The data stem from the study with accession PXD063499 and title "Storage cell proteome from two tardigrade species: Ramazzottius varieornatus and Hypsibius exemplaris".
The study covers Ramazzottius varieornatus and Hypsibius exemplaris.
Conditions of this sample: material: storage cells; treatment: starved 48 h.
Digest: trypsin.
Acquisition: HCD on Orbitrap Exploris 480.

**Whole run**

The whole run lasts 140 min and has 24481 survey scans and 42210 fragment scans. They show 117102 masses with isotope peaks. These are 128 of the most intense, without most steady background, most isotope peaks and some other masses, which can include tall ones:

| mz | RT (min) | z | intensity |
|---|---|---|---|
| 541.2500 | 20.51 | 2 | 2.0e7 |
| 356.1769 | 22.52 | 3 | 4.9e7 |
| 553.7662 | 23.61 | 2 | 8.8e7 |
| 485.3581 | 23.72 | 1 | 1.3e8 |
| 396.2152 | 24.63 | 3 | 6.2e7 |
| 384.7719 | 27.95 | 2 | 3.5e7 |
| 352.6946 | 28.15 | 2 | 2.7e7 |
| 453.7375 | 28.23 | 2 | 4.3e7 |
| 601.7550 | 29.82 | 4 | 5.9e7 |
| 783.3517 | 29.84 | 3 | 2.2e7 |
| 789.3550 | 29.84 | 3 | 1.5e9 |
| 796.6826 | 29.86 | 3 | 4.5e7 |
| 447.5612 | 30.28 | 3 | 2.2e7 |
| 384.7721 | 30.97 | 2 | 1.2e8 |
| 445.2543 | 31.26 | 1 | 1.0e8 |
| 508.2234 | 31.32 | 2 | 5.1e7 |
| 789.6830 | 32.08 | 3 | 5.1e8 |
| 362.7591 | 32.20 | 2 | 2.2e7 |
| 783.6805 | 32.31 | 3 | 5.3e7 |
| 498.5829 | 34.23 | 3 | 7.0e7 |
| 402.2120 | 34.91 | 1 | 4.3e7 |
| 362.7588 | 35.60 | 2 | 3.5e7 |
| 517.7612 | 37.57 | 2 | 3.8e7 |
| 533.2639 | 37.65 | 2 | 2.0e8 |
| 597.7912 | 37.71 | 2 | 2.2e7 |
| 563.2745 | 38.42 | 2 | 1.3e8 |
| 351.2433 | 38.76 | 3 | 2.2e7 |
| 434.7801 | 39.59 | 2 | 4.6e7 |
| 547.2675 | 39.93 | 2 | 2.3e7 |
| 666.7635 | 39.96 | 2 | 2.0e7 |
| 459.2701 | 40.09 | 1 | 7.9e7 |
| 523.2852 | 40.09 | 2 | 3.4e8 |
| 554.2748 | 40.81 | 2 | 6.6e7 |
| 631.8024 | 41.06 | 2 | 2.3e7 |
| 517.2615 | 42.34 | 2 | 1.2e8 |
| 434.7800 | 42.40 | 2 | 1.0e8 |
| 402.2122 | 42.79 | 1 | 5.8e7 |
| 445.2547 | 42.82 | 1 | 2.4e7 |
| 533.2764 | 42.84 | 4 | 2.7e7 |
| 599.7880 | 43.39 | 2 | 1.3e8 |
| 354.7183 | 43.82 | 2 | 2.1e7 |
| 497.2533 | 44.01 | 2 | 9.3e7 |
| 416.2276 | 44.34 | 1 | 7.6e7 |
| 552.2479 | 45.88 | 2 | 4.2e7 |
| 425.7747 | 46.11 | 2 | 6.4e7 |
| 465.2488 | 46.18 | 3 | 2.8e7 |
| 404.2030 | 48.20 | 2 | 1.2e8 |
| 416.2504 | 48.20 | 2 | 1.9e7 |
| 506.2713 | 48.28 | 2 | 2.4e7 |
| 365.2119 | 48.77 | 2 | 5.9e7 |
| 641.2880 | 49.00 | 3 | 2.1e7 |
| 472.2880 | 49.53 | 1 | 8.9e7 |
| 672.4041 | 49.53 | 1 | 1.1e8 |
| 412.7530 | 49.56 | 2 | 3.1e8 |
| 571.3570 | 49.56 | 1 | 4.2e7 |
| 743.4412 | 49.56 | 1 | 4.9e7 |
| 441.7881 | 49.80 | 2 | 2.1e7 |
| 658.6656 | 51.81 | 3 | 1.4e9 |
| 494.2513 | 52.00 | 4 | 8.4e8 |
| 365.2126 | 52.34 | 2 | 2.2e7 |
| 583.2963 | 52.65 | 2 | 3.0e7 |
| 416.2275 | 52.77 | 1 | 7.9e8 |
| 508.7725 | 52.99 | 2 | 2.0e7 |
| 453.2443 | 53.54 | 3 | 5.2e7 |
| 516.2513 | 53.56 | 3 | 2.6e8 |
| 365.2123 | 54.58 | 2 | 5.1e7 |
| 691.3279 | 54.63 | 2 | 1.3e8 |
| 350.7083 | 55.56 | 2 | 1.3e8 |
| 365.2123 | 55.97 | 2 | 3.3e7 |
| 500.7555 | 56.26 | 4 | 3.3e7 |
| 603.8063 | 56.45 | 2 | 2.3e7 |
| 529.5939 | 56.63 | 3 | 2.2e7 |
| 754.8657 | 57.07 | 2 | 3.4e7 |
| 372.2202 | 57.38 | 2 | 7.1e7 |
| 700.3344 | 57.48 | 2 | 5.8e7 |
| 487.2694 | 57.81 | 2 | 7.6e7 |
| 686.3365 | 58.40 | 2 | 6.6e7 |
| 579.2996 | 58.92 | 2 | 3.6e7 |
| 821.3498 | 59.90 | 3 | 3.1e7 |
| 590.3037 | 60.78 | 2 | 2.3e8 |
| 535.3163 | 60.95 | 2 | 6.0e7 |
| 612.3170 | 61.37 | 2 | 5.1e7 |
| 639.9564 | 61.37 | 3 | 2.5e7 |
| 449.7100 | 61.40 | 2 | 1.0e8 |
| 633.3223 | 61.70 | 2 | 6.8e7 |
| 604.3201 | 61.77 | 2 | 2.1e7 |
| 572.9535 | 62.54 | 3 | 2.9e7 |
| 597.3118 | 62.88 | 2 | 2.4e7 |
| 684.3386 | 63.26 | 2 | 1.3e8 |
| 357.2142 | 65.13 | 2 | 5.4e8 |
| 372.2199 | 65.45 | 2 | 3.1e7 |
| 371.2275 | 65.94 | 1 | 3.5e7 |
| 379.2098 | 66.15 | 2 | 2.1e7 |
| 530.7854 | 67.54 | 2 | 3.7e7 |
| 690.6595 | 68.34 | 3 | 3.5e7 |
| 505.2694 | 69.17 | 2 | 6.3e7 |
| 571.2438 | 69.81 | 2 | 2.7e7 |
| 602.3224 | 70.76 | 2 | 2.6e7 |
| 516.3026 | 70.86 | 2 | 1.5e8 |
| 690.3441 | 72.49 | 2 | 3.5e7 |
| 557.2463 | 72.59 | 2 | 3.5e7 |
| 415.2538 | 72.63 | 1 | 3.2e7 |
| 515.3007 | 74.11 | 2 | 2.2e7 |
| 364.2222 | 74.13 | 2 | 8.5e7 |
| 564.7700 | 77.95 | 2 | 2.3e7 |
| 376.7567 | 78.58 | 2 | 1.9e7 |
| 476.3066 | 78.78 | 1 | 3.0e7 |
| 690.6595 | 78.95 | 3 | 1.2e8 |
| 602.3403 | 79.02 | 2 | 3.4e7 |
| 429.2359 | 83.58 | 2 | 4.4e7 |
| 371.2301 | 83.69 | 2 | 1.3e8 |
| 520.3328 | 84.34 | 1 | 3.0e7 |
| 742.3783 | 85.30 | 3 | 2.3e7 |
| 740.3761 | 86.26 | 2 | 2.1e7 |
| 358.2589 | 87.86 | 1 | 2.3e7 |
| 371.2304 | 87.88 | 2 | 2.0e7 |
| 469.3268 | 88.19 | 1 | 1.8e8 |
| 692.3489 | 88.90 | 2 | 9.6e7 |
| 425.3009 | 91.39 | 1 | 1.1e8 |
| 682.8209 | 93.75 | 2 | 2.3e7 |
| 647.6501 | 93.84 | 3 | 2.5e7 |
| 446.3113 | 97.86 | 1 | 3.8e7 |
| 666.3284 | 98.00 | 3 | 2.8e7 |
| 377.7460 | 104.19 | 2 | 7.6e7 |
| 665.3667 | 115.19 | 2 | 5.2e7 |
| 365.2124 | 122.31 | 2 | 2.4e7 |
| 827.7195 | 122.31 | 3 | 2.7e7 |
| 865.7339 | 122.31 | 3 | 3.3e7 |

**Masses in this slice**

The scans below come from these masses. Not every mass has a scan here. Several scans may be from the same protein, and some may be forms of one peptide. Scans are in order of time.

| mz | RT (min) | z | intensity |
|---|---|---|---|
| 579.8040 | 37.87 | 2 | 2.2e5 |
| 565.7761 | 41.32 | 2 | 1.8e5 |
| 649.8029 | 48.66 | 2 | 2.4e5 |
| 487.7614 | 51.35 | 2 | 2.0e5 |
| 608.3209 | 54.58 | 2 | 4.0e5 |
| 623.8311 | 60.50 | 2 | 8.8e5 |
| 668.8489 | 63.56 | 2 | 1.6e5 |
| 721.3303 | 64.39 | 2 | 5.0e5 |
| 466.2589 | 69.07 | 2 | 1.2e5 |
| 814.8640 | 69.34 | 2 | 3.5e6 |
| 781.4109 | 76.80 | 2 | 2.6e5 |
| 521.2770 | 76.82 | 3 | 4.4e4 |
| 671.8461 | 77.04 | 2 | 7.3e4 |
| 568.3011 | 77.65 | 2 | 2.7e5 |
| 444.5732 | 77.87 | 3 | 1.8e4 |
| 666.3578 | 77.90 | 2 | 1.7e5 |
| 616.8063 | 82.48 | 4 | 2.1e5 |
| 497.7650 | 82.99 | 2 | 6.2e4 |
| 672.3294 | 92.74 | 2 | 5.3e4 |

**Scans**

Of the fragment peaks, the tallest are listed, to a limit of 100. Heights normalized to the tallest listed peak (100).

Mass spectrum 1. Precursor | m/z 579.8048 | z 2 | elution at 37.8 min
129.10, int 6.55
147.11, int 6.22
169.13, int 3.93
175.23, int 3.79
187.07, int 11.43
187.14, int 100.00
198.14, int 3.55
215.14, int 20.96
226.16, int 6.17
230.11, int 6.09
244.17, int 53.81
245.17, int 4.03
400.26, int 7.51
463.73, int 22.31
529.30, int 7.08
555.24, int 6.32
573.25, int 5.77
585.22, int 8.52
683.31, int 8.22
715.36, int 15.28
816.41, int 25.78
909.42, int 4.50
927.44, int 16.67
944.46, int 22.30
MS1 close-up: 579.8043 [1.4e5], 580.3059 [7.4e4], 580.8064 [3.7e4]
Fragment assignments: 147.11 -> y1 +K, 244.17 -> y2 +P, 400.26 -> y4 +GV, 529.30 -> y5 +E, 715.36 -> y7 +GE, 816.41 -> y8 +T, 944.46 -> y9 +Q, 215.14 -> b2 +TL, 129.10 -> y1-H2O, 226.16 -> y2-H2O, 927.44 -> y9-NH3, 463.73 -> y9-H2O 2+, 187.14 -> a2, 187.07 -> internal GE, 230.11 -> internal QT
Assignment: TLQTGEEGVPK (almost certain)
Protein: Lysine--tRNA ligase (BV898_08178, A0A1W0WR85)

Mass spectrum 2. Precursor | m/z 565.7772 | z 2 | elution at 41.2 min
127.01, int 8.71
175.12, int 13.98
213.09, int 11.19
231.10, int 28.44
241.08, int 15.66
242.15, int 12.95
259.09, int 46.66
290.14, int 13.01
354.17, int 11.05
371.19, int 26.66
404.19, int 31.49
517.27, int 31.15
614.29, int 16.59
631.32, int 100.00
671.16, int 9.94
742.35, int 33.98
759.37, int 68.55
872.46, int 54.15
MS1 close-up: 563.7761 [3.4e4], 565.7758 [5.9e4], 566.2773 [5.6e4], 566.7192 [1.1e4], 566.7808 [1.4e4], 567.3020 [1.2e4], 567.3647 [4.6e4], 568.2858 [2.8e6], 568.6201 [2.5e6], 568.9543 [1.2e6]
Fragment assignments: 175.12 -> y1 +R, 290.14 -> y2 +D, 404.19 -> y3 +N, 517.27 -> y4 +L, 631.32 -> y5 +N, 759.37 -> y6 +Q, 872.46 -> y7 +L, 259.09 -> b2 +EE, 614.29 -> y5-NH3, 742.35 -> y6-NH3, 371.19 -> y6-H2O 2+, 241.08 -> b2-H2O, 354.17 -> b3-H2O, 231.10 -> a2, 242.15 -> internal LQ
Assignment: EELQNLNDR (almost certain)
Protein: Lamin-1 (A0A125S9M4)

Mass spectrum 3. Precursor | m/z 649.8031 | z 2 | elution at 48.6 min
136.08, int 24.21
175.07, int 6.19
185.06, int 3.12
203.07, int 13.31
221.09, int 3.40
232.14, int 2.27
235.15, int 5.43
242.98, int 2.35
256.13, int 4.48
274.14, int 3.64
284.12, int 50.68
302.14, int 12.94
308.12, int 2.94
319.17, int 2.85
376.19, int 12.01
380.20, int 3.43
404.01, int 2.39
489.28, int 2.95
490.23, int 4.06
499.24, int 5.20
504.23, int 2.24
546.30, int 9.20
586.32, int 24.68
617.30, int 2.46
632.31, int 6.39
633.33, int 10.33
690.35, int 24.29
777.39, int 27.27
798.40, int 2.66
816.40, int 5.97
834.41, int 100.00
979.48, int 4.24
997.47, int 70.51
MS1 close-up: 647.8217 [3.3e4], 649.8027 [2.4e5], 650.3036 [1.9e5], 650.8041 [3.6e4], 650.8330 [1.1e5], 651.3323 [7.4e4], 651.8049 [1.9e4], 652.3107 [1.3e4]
Fragment assignments: 232.14 -> y2 +GR, 319.17 -> y3 +S, 376.19 -> y4 +G, 489.28 -> y5 +L, 546.30 -> y6 +G, 633.33 -> y7 +S, 690.35 -> y8 +G, 777.39 -> y9 +S, 834.41 -> y10 +G, 997.47 -> y11 +Y, 499.24 -> y11 2+, 203.07 -> b2 +DS, 302.14 -> b3 +V, 816.40 -> y10-H2O, 490.23 -> y11-H2O 2+, 185.06 -> b2-H2O, 284.12 -> b3-H2O, 175.07 -> a2, 274.14 -> a3, 221.09 -> internal YG, 308.12 -> internal YGS, 136.08 -> imm. Y
Assignment: DSVYGSGSGLGSGR (almost certain)
Protein: Uncharacterized protein (BV898_03464, A0A1W0X545)

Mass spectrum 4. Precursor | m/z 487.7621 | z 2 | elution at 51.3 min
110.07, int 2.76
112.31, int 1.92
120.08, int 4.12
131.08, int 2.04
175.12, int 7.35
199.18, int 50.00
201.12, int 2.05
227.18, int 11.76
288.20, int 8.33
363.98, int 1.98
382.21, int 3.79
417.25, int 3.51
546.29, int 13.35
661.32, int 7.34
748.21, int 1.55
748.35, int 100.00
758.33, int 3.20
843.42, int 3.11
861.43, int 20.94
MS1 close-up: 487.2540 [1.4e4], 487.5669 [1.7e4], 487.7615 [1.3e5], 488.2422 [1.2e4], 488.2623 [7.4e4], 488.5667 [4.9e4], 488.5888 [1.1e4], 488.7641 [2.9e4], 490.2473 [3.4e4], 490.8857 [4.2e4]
Fragment assignments: 175.12 -> y1 +R, 288.20 -> y2 +I, 417.25 -> y3 +E, 546.29 -> y4 +E, 661.32 -> y5 +D, 748.35 -> y6 +S, 861.43 -> y7 +L, 227.18 -> b2 +LL, 843.42 -> y7-H2O, 199.18 -> a2, 201.12 -> internal LS
Assignment: LLSDEEIR (almost certain)
Protein: Lamin-1 (A0A125S9M4)

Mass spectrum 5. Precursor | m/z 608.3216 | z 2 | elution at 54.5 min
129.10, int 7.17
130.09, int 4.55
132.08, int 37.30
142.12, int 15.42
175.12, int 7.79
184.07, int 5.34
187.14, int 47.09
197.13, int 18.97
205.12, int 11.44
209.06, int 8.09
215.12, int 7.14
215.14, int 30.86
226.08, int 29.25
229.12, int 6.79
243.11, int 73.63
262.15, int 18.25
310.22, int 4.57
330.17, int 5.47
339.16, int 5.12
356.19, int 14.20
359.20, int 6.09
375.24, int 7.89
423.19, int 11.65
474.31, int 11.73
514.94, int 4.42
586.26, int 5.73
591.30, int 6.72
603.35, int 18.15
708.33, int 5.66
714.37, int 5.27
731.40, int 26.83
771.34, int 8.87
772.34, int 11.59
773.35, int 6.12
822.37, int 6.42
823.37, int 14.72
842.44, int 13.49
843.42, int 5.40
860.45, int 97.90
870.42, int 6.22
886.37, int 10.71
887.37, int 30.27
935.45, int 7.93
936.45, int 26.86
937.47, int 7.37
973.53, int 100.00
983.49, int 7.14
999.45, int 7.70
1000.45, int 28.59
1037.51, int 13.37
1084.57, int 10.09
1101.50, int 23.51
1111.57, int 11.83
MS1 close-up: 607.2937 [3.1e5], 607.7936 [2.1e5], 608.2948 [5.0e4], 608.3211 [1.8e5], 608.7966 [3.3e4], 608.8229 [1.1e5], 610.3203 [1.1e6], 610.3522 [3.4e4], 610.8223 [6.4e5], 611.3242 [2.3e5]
Fragment assignments: 175.12 -> y1 +R, 262.15 -> y2 +S, 375.24 -> y3 +I, 474.31 -> y4 +V, 603.35 -> y5 +E, 731.40 -> y6 +Q, 860.45 -> y7 +E, 973.53 -> y8 +I, 243.11 -> b2 +NQ, 356.19 -> b3 +I, 714.37 -> y6-NH3, 842.44 -> y7-H2O, 843.42 -> y7-NH3, 1084.57 -> y9-NH3, 226.08 -> b2-NH3, 339.16 -> b3-NH3, 937.47 -> b8-NH3, 215.12 -> a2, 229.12 -> internal EV
Assignment: NQIEQEVISR (almost certain)
Protein: Lamin-1 (A0A125S9M4)

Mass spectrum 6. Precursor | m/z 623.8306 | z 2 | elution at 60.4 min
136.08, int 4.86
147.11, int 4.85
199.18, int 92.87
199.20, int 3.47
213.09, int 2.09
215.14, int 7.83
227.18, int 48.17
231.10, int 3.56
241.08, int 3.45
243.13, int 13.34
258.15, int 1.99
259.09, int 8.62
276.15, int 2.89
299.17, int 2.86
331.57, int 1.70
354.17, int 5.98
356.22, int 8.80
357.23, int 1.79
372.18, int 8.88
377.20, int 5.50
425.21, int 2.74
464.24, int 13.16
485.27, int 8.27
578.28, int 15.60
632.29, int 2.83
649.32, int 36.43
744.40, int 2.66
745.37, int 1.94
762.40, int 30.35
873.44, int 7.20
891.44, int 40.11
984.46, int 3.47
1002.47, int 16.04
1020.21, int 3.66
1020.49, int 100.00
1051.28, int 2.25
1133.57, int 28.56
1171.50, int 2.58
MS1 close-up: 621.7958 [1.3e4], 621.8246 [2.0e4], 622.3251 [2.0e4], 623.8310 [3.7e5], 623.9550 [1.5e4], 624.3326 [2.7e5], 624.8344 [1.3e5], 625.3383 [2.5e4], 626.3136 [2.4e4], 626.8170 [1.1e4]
Fragment assignments: 147.11 -> y1 +K, 276.15 -> y2 +E, 377.20 -> y3 +T, 464.24 -> y4 +S, 578.28 -> y5 +N, 649.32 -> y6 +A, 762.40 -> y7 +L, 891.44 -> y8 +E, 1020.49 -> y9 +E, 1133.57 -> y10 +L, 227.18 -> b2 +IL, 356.22 -> b3 +E, 485.27 -> b4 +E, 258.15 -> y2-H2O, 632.29 -> y6-NH3, 744.40 -> y7-H2O, 745.37 -> y7-NH3, 873.44 -> y8-H2O, 1002.47 -> y9-H2O, 199.18 -> a2, 213.09 -> internal TE-H2O, 215.14 -> internal LE-CO, 231.10 -> internal TE, 241.08 -> internal EE-H2O, 243.13 -> internal LE, 259.09 -> internal EE, 299.17 -> internal LAN, 354.17 -> internal LEE-H2O, 372.18 -> internal LEE
Assignment: ILEELANSTEK (almost certain)
Protein: Transaldolase (BV898_03596, A0A1W0X4X7)

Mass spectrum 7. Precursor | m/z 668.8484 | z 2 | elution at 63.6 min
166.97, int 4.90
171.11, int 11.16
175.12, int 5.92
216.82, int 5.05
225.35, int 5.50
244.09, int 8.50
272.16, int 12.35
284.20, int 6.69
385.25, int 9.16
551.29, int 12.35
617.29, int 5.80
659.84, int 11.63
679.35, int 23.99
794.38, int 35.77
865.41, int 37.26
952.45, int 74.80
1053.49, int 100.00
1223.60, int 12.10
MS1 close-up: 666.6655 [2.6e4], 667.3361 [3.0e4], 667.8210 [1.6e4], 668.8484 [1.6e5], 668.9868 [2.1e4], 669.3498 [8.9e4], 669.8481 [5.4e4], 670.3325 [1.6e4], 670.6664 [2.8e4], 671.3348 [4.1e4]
Fragment assignments: 175.12 -> y1 +R, 551.29 -> y5, 679.35 -> y6 +Q, 794.38 -> y7 +D, 865.41 -> y8 +A, 952.45 -> y9 +S, 1053.49 -> y10 +T, 1223.60 -> y12 +GI, 171.11 -> b2 +LG, 284.20 -> b3 +I, 385.25 -> b4 +T, 659.84 -> prec-H2O 2+, 244.09 -> internal DQ, 272.16 -> internal GIT
Assignment: LGITSADQYGGVR (almost certain)
Protein: Lamin-1 (A0A125S9M4)

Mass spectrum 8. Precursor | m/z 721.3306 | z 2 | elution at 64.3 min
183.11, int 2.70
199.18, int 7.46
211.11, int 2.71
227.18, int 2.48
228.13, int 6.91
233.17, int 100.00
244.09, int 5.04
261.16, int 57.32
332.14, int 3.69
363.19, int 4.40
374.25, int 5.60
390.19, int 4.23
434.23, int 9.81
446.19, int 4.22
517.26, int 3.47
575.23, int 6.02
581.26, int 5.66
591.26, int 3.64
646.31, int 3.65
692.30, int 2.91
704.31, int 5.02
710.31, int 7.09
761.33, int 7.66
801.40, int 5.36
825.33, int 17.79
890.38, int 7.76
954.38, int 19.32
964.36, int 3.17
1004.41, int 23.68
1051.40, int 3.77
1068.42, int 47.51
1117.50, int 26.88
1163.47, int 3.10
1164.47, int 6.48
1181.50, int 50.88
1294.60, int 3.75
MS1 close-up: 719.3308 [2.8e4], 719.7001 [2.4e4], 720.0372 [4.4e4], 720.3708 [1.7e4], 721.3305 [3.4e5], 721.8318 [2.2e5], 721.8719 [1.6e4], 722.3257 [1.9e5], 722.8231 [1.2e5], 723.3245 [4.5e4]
Fragment assignments: 363.19 -> y3 +TDK, 434.23 -> y4 +A, 581.26 -> y5 +M(ox), 710.31 -> y6 +E, 825.33 -> y7 +D, 954.38 -> y8 +E, 1068.42 -> y9 +N, 1181.50 -> y10 +L, 591.26 -> y10 2+, 1294.60 -> y11 +L, 261.16 -> b2 +FL, 374.25 -> b3 +L, 517.26 -> y5-CH4SO, 692.30 -> y6-H2O, 761.33 -> y7-CH4SO, 890.38 -> y8-CH4SO, 1004.41 -> y9-CH4SO, 1051.40 -> y9-NH3, 1117.50 -> y10-CH4SO, 1164.47 -> y10-NH3, 233.17 -> a2, 199.18 -> internal LL-CO, 227.18 -> internal LL, 228.13 -> internal LN, 244.09 -> internal NE
Assignment: FLLNEDEM(ox)ATDK (almost certain)
Protein: Transaldolase (BV898_03596, A0A1W0X4X7)

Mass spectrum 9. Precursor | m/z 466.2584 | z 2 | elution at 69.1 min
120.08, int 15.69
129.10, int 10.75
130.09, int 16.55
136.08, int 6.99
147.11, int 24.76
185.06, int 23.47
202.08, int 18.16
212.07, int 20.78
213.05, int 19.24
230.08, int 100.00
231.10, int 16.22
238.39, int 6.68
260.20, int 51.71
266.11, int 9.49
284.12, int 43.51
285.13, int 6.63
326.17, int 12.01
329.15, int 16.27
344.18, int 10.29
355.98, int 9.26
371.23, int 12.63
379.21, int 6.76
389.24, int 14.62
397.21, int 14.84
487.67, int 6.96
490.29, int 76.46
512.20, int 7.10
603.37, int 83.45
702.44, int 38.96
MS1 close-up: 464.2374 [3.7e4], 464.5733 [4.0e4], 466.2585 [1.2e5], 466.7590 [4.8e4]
Fragment assignments: 147.11 -> y1 +K, 260.20 -> y2 +L, 389.24 -> y3 +E, 490.29 -> y4 +T, 603.37 -> y5 +L, 702.44 -> y6 +V, 230.08 -> b2 +DN, 329.15 -> b3 +V, 129.10 -> y1-H2O, 130.09 -> y1-NH3, 371.23 -> y3-H2O, 212.07 -> b2-H2O, 213.05 -> b2-NH3, 202.08 -> a2, 231.10 -> internal TE, 326.17 -> internal LTE-H2O, 344.18 -> internal LTE
Assignment: DNVLTELK (almost certain)
Protein: Lamin-1 (A0A125S9M4)

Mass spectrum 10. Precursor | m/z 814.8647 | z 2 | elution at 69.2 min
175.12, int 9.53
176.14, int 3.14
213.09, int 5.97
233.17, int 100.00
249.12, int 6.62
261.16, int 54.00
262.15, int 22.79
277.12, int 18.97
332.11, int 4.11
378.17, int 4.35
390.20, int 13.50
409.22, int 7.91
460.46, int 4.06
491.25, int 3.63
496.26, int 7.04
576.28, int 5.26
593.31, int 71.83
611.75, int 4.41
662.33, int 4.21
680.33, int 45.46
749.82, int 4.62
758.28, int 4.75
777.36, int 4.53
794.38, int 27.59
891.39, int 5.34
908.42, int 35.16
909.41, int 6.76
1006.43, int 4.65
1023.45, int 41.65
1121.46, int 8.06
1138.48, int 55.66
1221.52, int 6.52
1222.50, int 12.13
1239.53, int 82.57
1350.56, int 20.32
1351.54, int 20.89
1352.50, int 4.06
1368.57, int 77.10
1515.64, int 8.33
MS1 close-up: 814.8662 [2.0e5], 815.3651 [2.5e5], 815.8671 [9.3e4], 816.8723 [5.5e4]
Fragment assignments: 175.12 -> y1 +R, 262.15 -> y2 +S, 409.22 -> y3 +F, 496.26 -> y4 +S, 593.31 -> y5 +P, 680.33 -> y6 +S, 794.38 -> y7 +N, 908.42 -> y8 +N, 1023.45 -> y9 +D, 1138.48 -> y10 +D, 1239.53 -> y11 +T, 1368.57 -> y12 +E, 1515.64 -> y13 +F, 261.16 -> b2 +LF, 390.20 -> b3 +E, 491.25 -> b4 +T, 576.28 -> y5-NH3, 662.33 -> y6-H2O, 777.36 -> y7-NH3, 891.39 -> y8-NH3, 1006.43 -> y9-NH3, 1121.46 -> y10-NH3, 1221.52 -> y11-H2O, 1222.50 -> y11-NH3, 611.75 -> y11-NH3 2+, 1351.54 -> y12-NH3, 1350.56 -> b12-NH3, 233.17 -> a2, 249.12 -> internal FE-CO, 277.12 -> internal FE, 332.11 -> internal TDD, 378.17 -> internal FET
Assignment: LFETDDNNSPSFSR (almost certain)
Protein: Uncharacterized protein (BV898_03464, A0A1W0X545)

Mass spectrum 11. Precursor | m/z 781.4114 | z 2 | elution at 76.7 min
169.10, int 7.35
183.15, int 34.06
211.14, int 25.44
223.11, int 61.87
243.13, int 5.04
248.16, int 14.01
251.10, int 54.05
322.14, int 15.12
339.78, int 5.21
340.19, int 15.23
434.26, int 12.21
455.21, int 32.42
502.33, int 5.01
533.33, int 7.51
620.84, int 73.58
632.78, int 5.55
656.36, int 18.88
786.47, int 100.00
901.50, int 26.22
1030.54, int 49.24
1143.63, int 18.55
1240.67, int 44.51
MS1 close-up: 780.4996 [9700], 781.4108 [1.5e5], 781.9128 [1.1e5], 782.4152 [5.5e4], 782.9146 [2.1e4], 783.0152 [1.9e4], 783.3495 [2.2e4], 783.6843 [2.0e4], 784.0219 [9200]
Fragment assignments: 248.16 -> y2 +TK, 434.26 -> y4 +SV, 533.33 -> y5 +V, 786.47 -> y8 +PGV, 901.50 -> y9 +D, 1030.54 -> y10 +E, 1143.63 -> y11 +L, 1240.67 -> y12 +P, 620.84 -> y12 2+, 656.36 -> y13 2+ +A, 251.10 -> b2 +SY, 322.14 -> b3 +A, 223.11 -> a2, 169.10 -> internal AP, 183.15 -> internal PL-CO, 211.14 -> internal PL, 340.19 -> internal PLE, 455.21 -> internal PLED
Assignment: SYAPLEDPGVVSVTK (almost certain)
Protein: Transaldolase (BV898_03596, A0A1W0X4X7)

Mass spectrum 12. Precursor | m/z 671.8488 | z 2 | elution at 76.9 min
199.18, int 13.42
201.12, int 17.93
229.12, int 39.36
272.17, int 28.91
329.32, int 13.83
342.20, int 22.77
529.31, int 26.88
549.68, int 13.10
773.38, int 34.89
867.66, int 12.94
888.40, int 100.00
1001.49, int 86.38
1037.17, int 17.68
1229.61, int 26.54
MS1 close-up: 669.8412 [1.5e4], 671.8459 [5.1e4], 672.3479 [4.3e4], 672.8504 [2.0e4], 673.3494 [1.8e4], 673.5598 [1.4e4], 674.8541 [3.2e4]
Fragment assignments: 272.17 -> y2 +PR, 529.31 -> y5 +TGV, 773.38 -> y7 +ED, 888.40 -> y8 +D, 1001.49 -> y9 +I, 1229.61 -> y11 +DI, 229.12 -> b2 +ID, 342.20 -> b3 +I, 201.12 -> a2
Assignment: IDIIDEDTGVPR (almost certain)
Protein: Lysine--tRNA ligase (BV898_08178, A0A1W0WR85)

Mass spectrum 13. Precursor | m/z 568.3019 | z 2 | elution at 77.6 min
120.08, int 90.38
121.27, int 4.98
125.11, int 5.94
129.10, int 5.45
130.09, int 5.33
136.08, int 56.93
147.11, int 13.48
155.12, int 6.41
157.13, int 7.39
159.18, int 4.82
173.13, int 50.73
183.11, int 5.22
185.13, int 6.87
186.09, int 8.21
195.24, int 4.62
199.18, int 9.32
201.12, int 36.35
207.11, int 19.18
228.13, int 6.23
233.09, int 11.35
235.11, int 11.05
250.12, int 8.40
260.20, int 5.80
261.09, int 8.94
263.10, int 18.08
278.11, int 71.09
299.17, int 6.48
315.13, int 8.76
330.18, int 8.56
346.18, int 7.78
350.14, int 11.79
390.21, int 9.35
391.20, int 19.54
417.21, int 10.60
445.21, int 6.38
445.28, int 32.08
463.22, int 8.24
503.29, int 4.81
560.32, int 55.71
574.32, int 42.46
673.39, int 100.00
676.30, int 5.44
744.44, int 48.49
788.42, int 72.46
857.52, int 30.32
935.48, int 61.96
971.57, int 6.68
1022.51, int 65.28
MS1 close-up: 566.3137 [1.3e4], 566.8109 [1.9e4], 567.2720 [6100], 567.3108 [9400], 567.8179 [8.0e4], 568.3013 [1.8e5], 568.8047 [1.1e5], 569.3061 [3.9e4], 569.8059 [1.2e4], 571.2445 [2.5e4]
Fragment assignments: 147.11 -> y1 +K, 260.20 -> y2 +I, 445.28 -> y4 +GQ, 574.32 -> y5 +E, 673.39 -> y6 +V, 788.42 -> y7 +D, 935.48 -> y8 +F, 1022.51 -> y9 +S, 201.12 -> b2 +LS, 463.22 -> b4 +FD, 129.10 -> y1-H2O, 130.09 -> y1-NH3, 183.11 -> b2-H2O, 330.18 -> b3-H2O, 445.21 -> b4-H2O, 173.13 -> a2, 186.09 -> internal GQ, 207.11 -> internal SF-CO, 235.11 -> internal SF, 263.10 -> internal FD, 299.17 -> internal GQI, 315.13 -> internal EGQ, 350.14 -> internal SFD, 120.08 -> imm. F
Assignment: LSFDVEGQIK (almost certain)
Protein: Transaldolase (BV898_03596, A0A1W0X4X7)
Probably co-isolated: YNLALGLGASR (2+, m/z 567.82): 278.11 -> b2, 390.21 -> y4, 391.20 -> b3, 503.29 -> y5, 560.32 -> y6, 744.44 -> y8, 857.52 -> y9, 971.57 -> y10

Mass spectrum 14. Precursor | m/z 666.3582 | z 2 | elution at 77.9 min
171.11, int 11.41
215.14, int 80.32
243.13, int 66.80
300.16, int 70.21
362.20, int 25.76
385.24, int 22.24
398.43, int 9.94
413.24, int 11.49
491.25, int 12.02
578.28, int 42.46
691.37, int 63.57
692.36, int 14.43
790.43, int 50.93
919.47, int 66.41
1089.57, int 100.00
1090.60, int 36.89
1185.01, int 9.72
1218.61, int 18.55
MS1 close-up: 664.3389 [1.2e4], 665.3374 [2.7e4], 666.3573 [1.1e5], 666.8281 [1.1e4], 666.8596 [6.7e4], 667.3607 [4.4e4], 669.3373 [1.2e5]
Fragment assignments: 362.20 -> y3 +SQK, 491.25 -> y4 +E, 578.28 -> y5 +S, 691.37 -> y6 +L, 790.43 -> y7 +V, 919.47 -> y8 +E, 1089.57 -> y10 +GL, 1218.61 -> y11 +E, 243.13 -> b2 +LE, 300.16 -> b3 +G, 413.24 -> b4 +L, 215.14 -> a2, 385.24 -> a4, 171.11 -> internal GL
Assignment: LEGLEVLSESQK (almost certain)
Protein: Lamin-1 (A0A125S9M4)

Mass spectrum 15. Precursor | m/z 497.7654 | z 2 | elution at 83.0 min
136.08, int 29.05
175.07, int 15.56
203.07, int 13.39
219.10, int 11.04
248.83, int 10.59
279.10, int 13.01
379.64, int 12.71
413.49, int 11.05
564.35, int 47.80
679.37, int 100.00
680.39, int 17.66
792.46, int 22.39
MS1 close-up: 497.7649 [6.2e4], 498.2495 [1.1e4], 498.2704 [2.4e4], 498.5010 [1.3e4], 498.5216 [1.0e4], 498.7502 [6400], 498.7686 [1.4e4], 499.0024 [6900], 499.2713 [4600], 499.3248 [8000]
Fragment assignments: 564.35 -> y4, 679.37 -> y5 +D, 792.46 -> y6 +I, 203.07 -> b2 +DS, 175.07 -> a2, 279.10 -> internal DY, 136.08 -> imm. Y
Assignment: DSIDYILR (highly likely)
Protein: Acyltransferase (BV898_11570, A0A1W0WG92)

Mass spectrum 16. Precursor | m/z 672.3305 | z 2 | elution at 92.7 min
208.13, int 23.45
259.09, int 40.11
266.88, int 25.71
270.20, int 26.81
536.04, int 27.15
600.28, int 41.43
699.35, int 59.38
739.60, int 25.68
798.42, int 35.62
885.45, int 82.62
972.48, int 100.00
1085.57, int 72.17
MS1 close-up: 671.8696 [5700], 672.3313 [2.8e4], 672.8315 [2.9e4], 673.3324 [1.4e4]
Fragment assignments: 600.28 -> y4, 699.35 -> y5 +V, 798.42 -> y6 +V, 885.45 -> y7 +S, 972.48 -> y8 +S, 1085.57 -> y9 +L, 259.09 -> b2 +EE
Assignment: EELSSVVDFYR (almost certain)
Protein: Lipase (BV898_15715, A0A9X6NIA5)

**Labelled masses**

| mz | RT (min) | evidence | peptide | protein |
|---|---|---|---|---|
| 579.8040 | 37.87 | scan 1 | TLQTGEEGVPK | Lysine--tRNA ligase (A0A1W0WR85) |
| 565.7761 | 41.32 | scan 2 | EELQNLNDR | Lamin-1 (A0A125S9M4) |
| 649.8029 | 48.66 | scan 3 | DSVYGSGSGLGSGR | Uncharacterized protein (A0A1W0X545) |
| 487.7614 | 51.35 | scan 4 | LLSDEEIR | Lamin-1 (A0A125S9M4) |
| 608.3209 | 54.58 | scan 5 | NQIEQEVISR | Lamin-1 (A0A125S9M4) |
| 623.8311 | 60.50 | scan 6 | ILEELANSTEK | Transaldolase (A0A1W0X4X7) |
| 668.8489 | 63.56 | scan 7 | LGITSADQYGGVR | Lamin-1 (A0A125S9M4) |
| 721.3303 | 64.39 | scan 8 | FLLNEDEM(ox)ATDK | Transaldolase (A0A1W0X4X7) |
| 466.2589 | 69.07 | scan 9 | DNVLTELK | Lamin-1 (A0A125S9M4) |
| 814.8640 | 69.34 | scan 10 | LFETDDNNSPSFSR | Uncharacterized protein (A0A1W0X545) |
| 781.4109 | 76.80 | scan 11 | SYAPLEDPGVVSVTK | Transaldolase (A0A1W0X4X7) |
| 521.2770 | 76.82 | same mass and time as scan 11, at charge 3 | SYAPLEDPGVVSVTK | Transaldolase (A0A1W0X4X7) |
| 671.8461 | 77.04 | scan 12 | IDIIDEDTGVPR | Lysine--tRNA ligase (A0A1W0WR85) |
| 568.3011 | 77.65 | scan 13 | LSFDVEGQIK | Transaldolase (A0A1W0X4X7) |
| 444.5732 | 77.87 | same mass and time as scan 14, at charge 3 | LEGLEVLSESQK | Lamin-1 (A0A125S9M4) |
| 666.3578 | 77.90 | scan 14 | LEGLEVLSESQK | Lamin-1 (A0A125S9M4) |
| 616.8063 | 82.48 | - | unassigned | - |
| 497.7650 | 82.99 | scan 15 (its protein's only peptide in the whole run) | DSIDYILR | Acyltransferase (A0A1W0WG92) (rests on one peptide) |
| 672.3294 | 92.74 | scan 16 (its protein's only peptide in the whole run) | EELSSVVDFYR | Lipase (A0A9X6NIA5) (rests on one peptide) |

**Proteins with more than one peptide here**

- Scans 1 and 12: 2 peptides of Lysine--tRNA ligase (BV898_08178, A0A1W0WR85). These scans cover residues 564-586 of its 591 residues.
- Scans 2, 4, 5, 7, 9 and 14: 6 peptides of Lamin-1 (A0A125S9M4). These scans cover residues 92-100, 204-211, 240-249, 330-341 and 438-458 of its 646 residues.
- Scans 3 and 10: 2 peptides of Uncharacterized protein (BV898_03464, A0A1W0X545). These scans cover residues 201-214 and 283-296 of its 420 residues.
- Scans 6, 8, 11 and 13: 4 peptides of Transaldolase (BV898_03596, A0A1W0X4X7). These scans cover residues 109-118, 203-217, 257-267 and 294-305 of its 330 residues.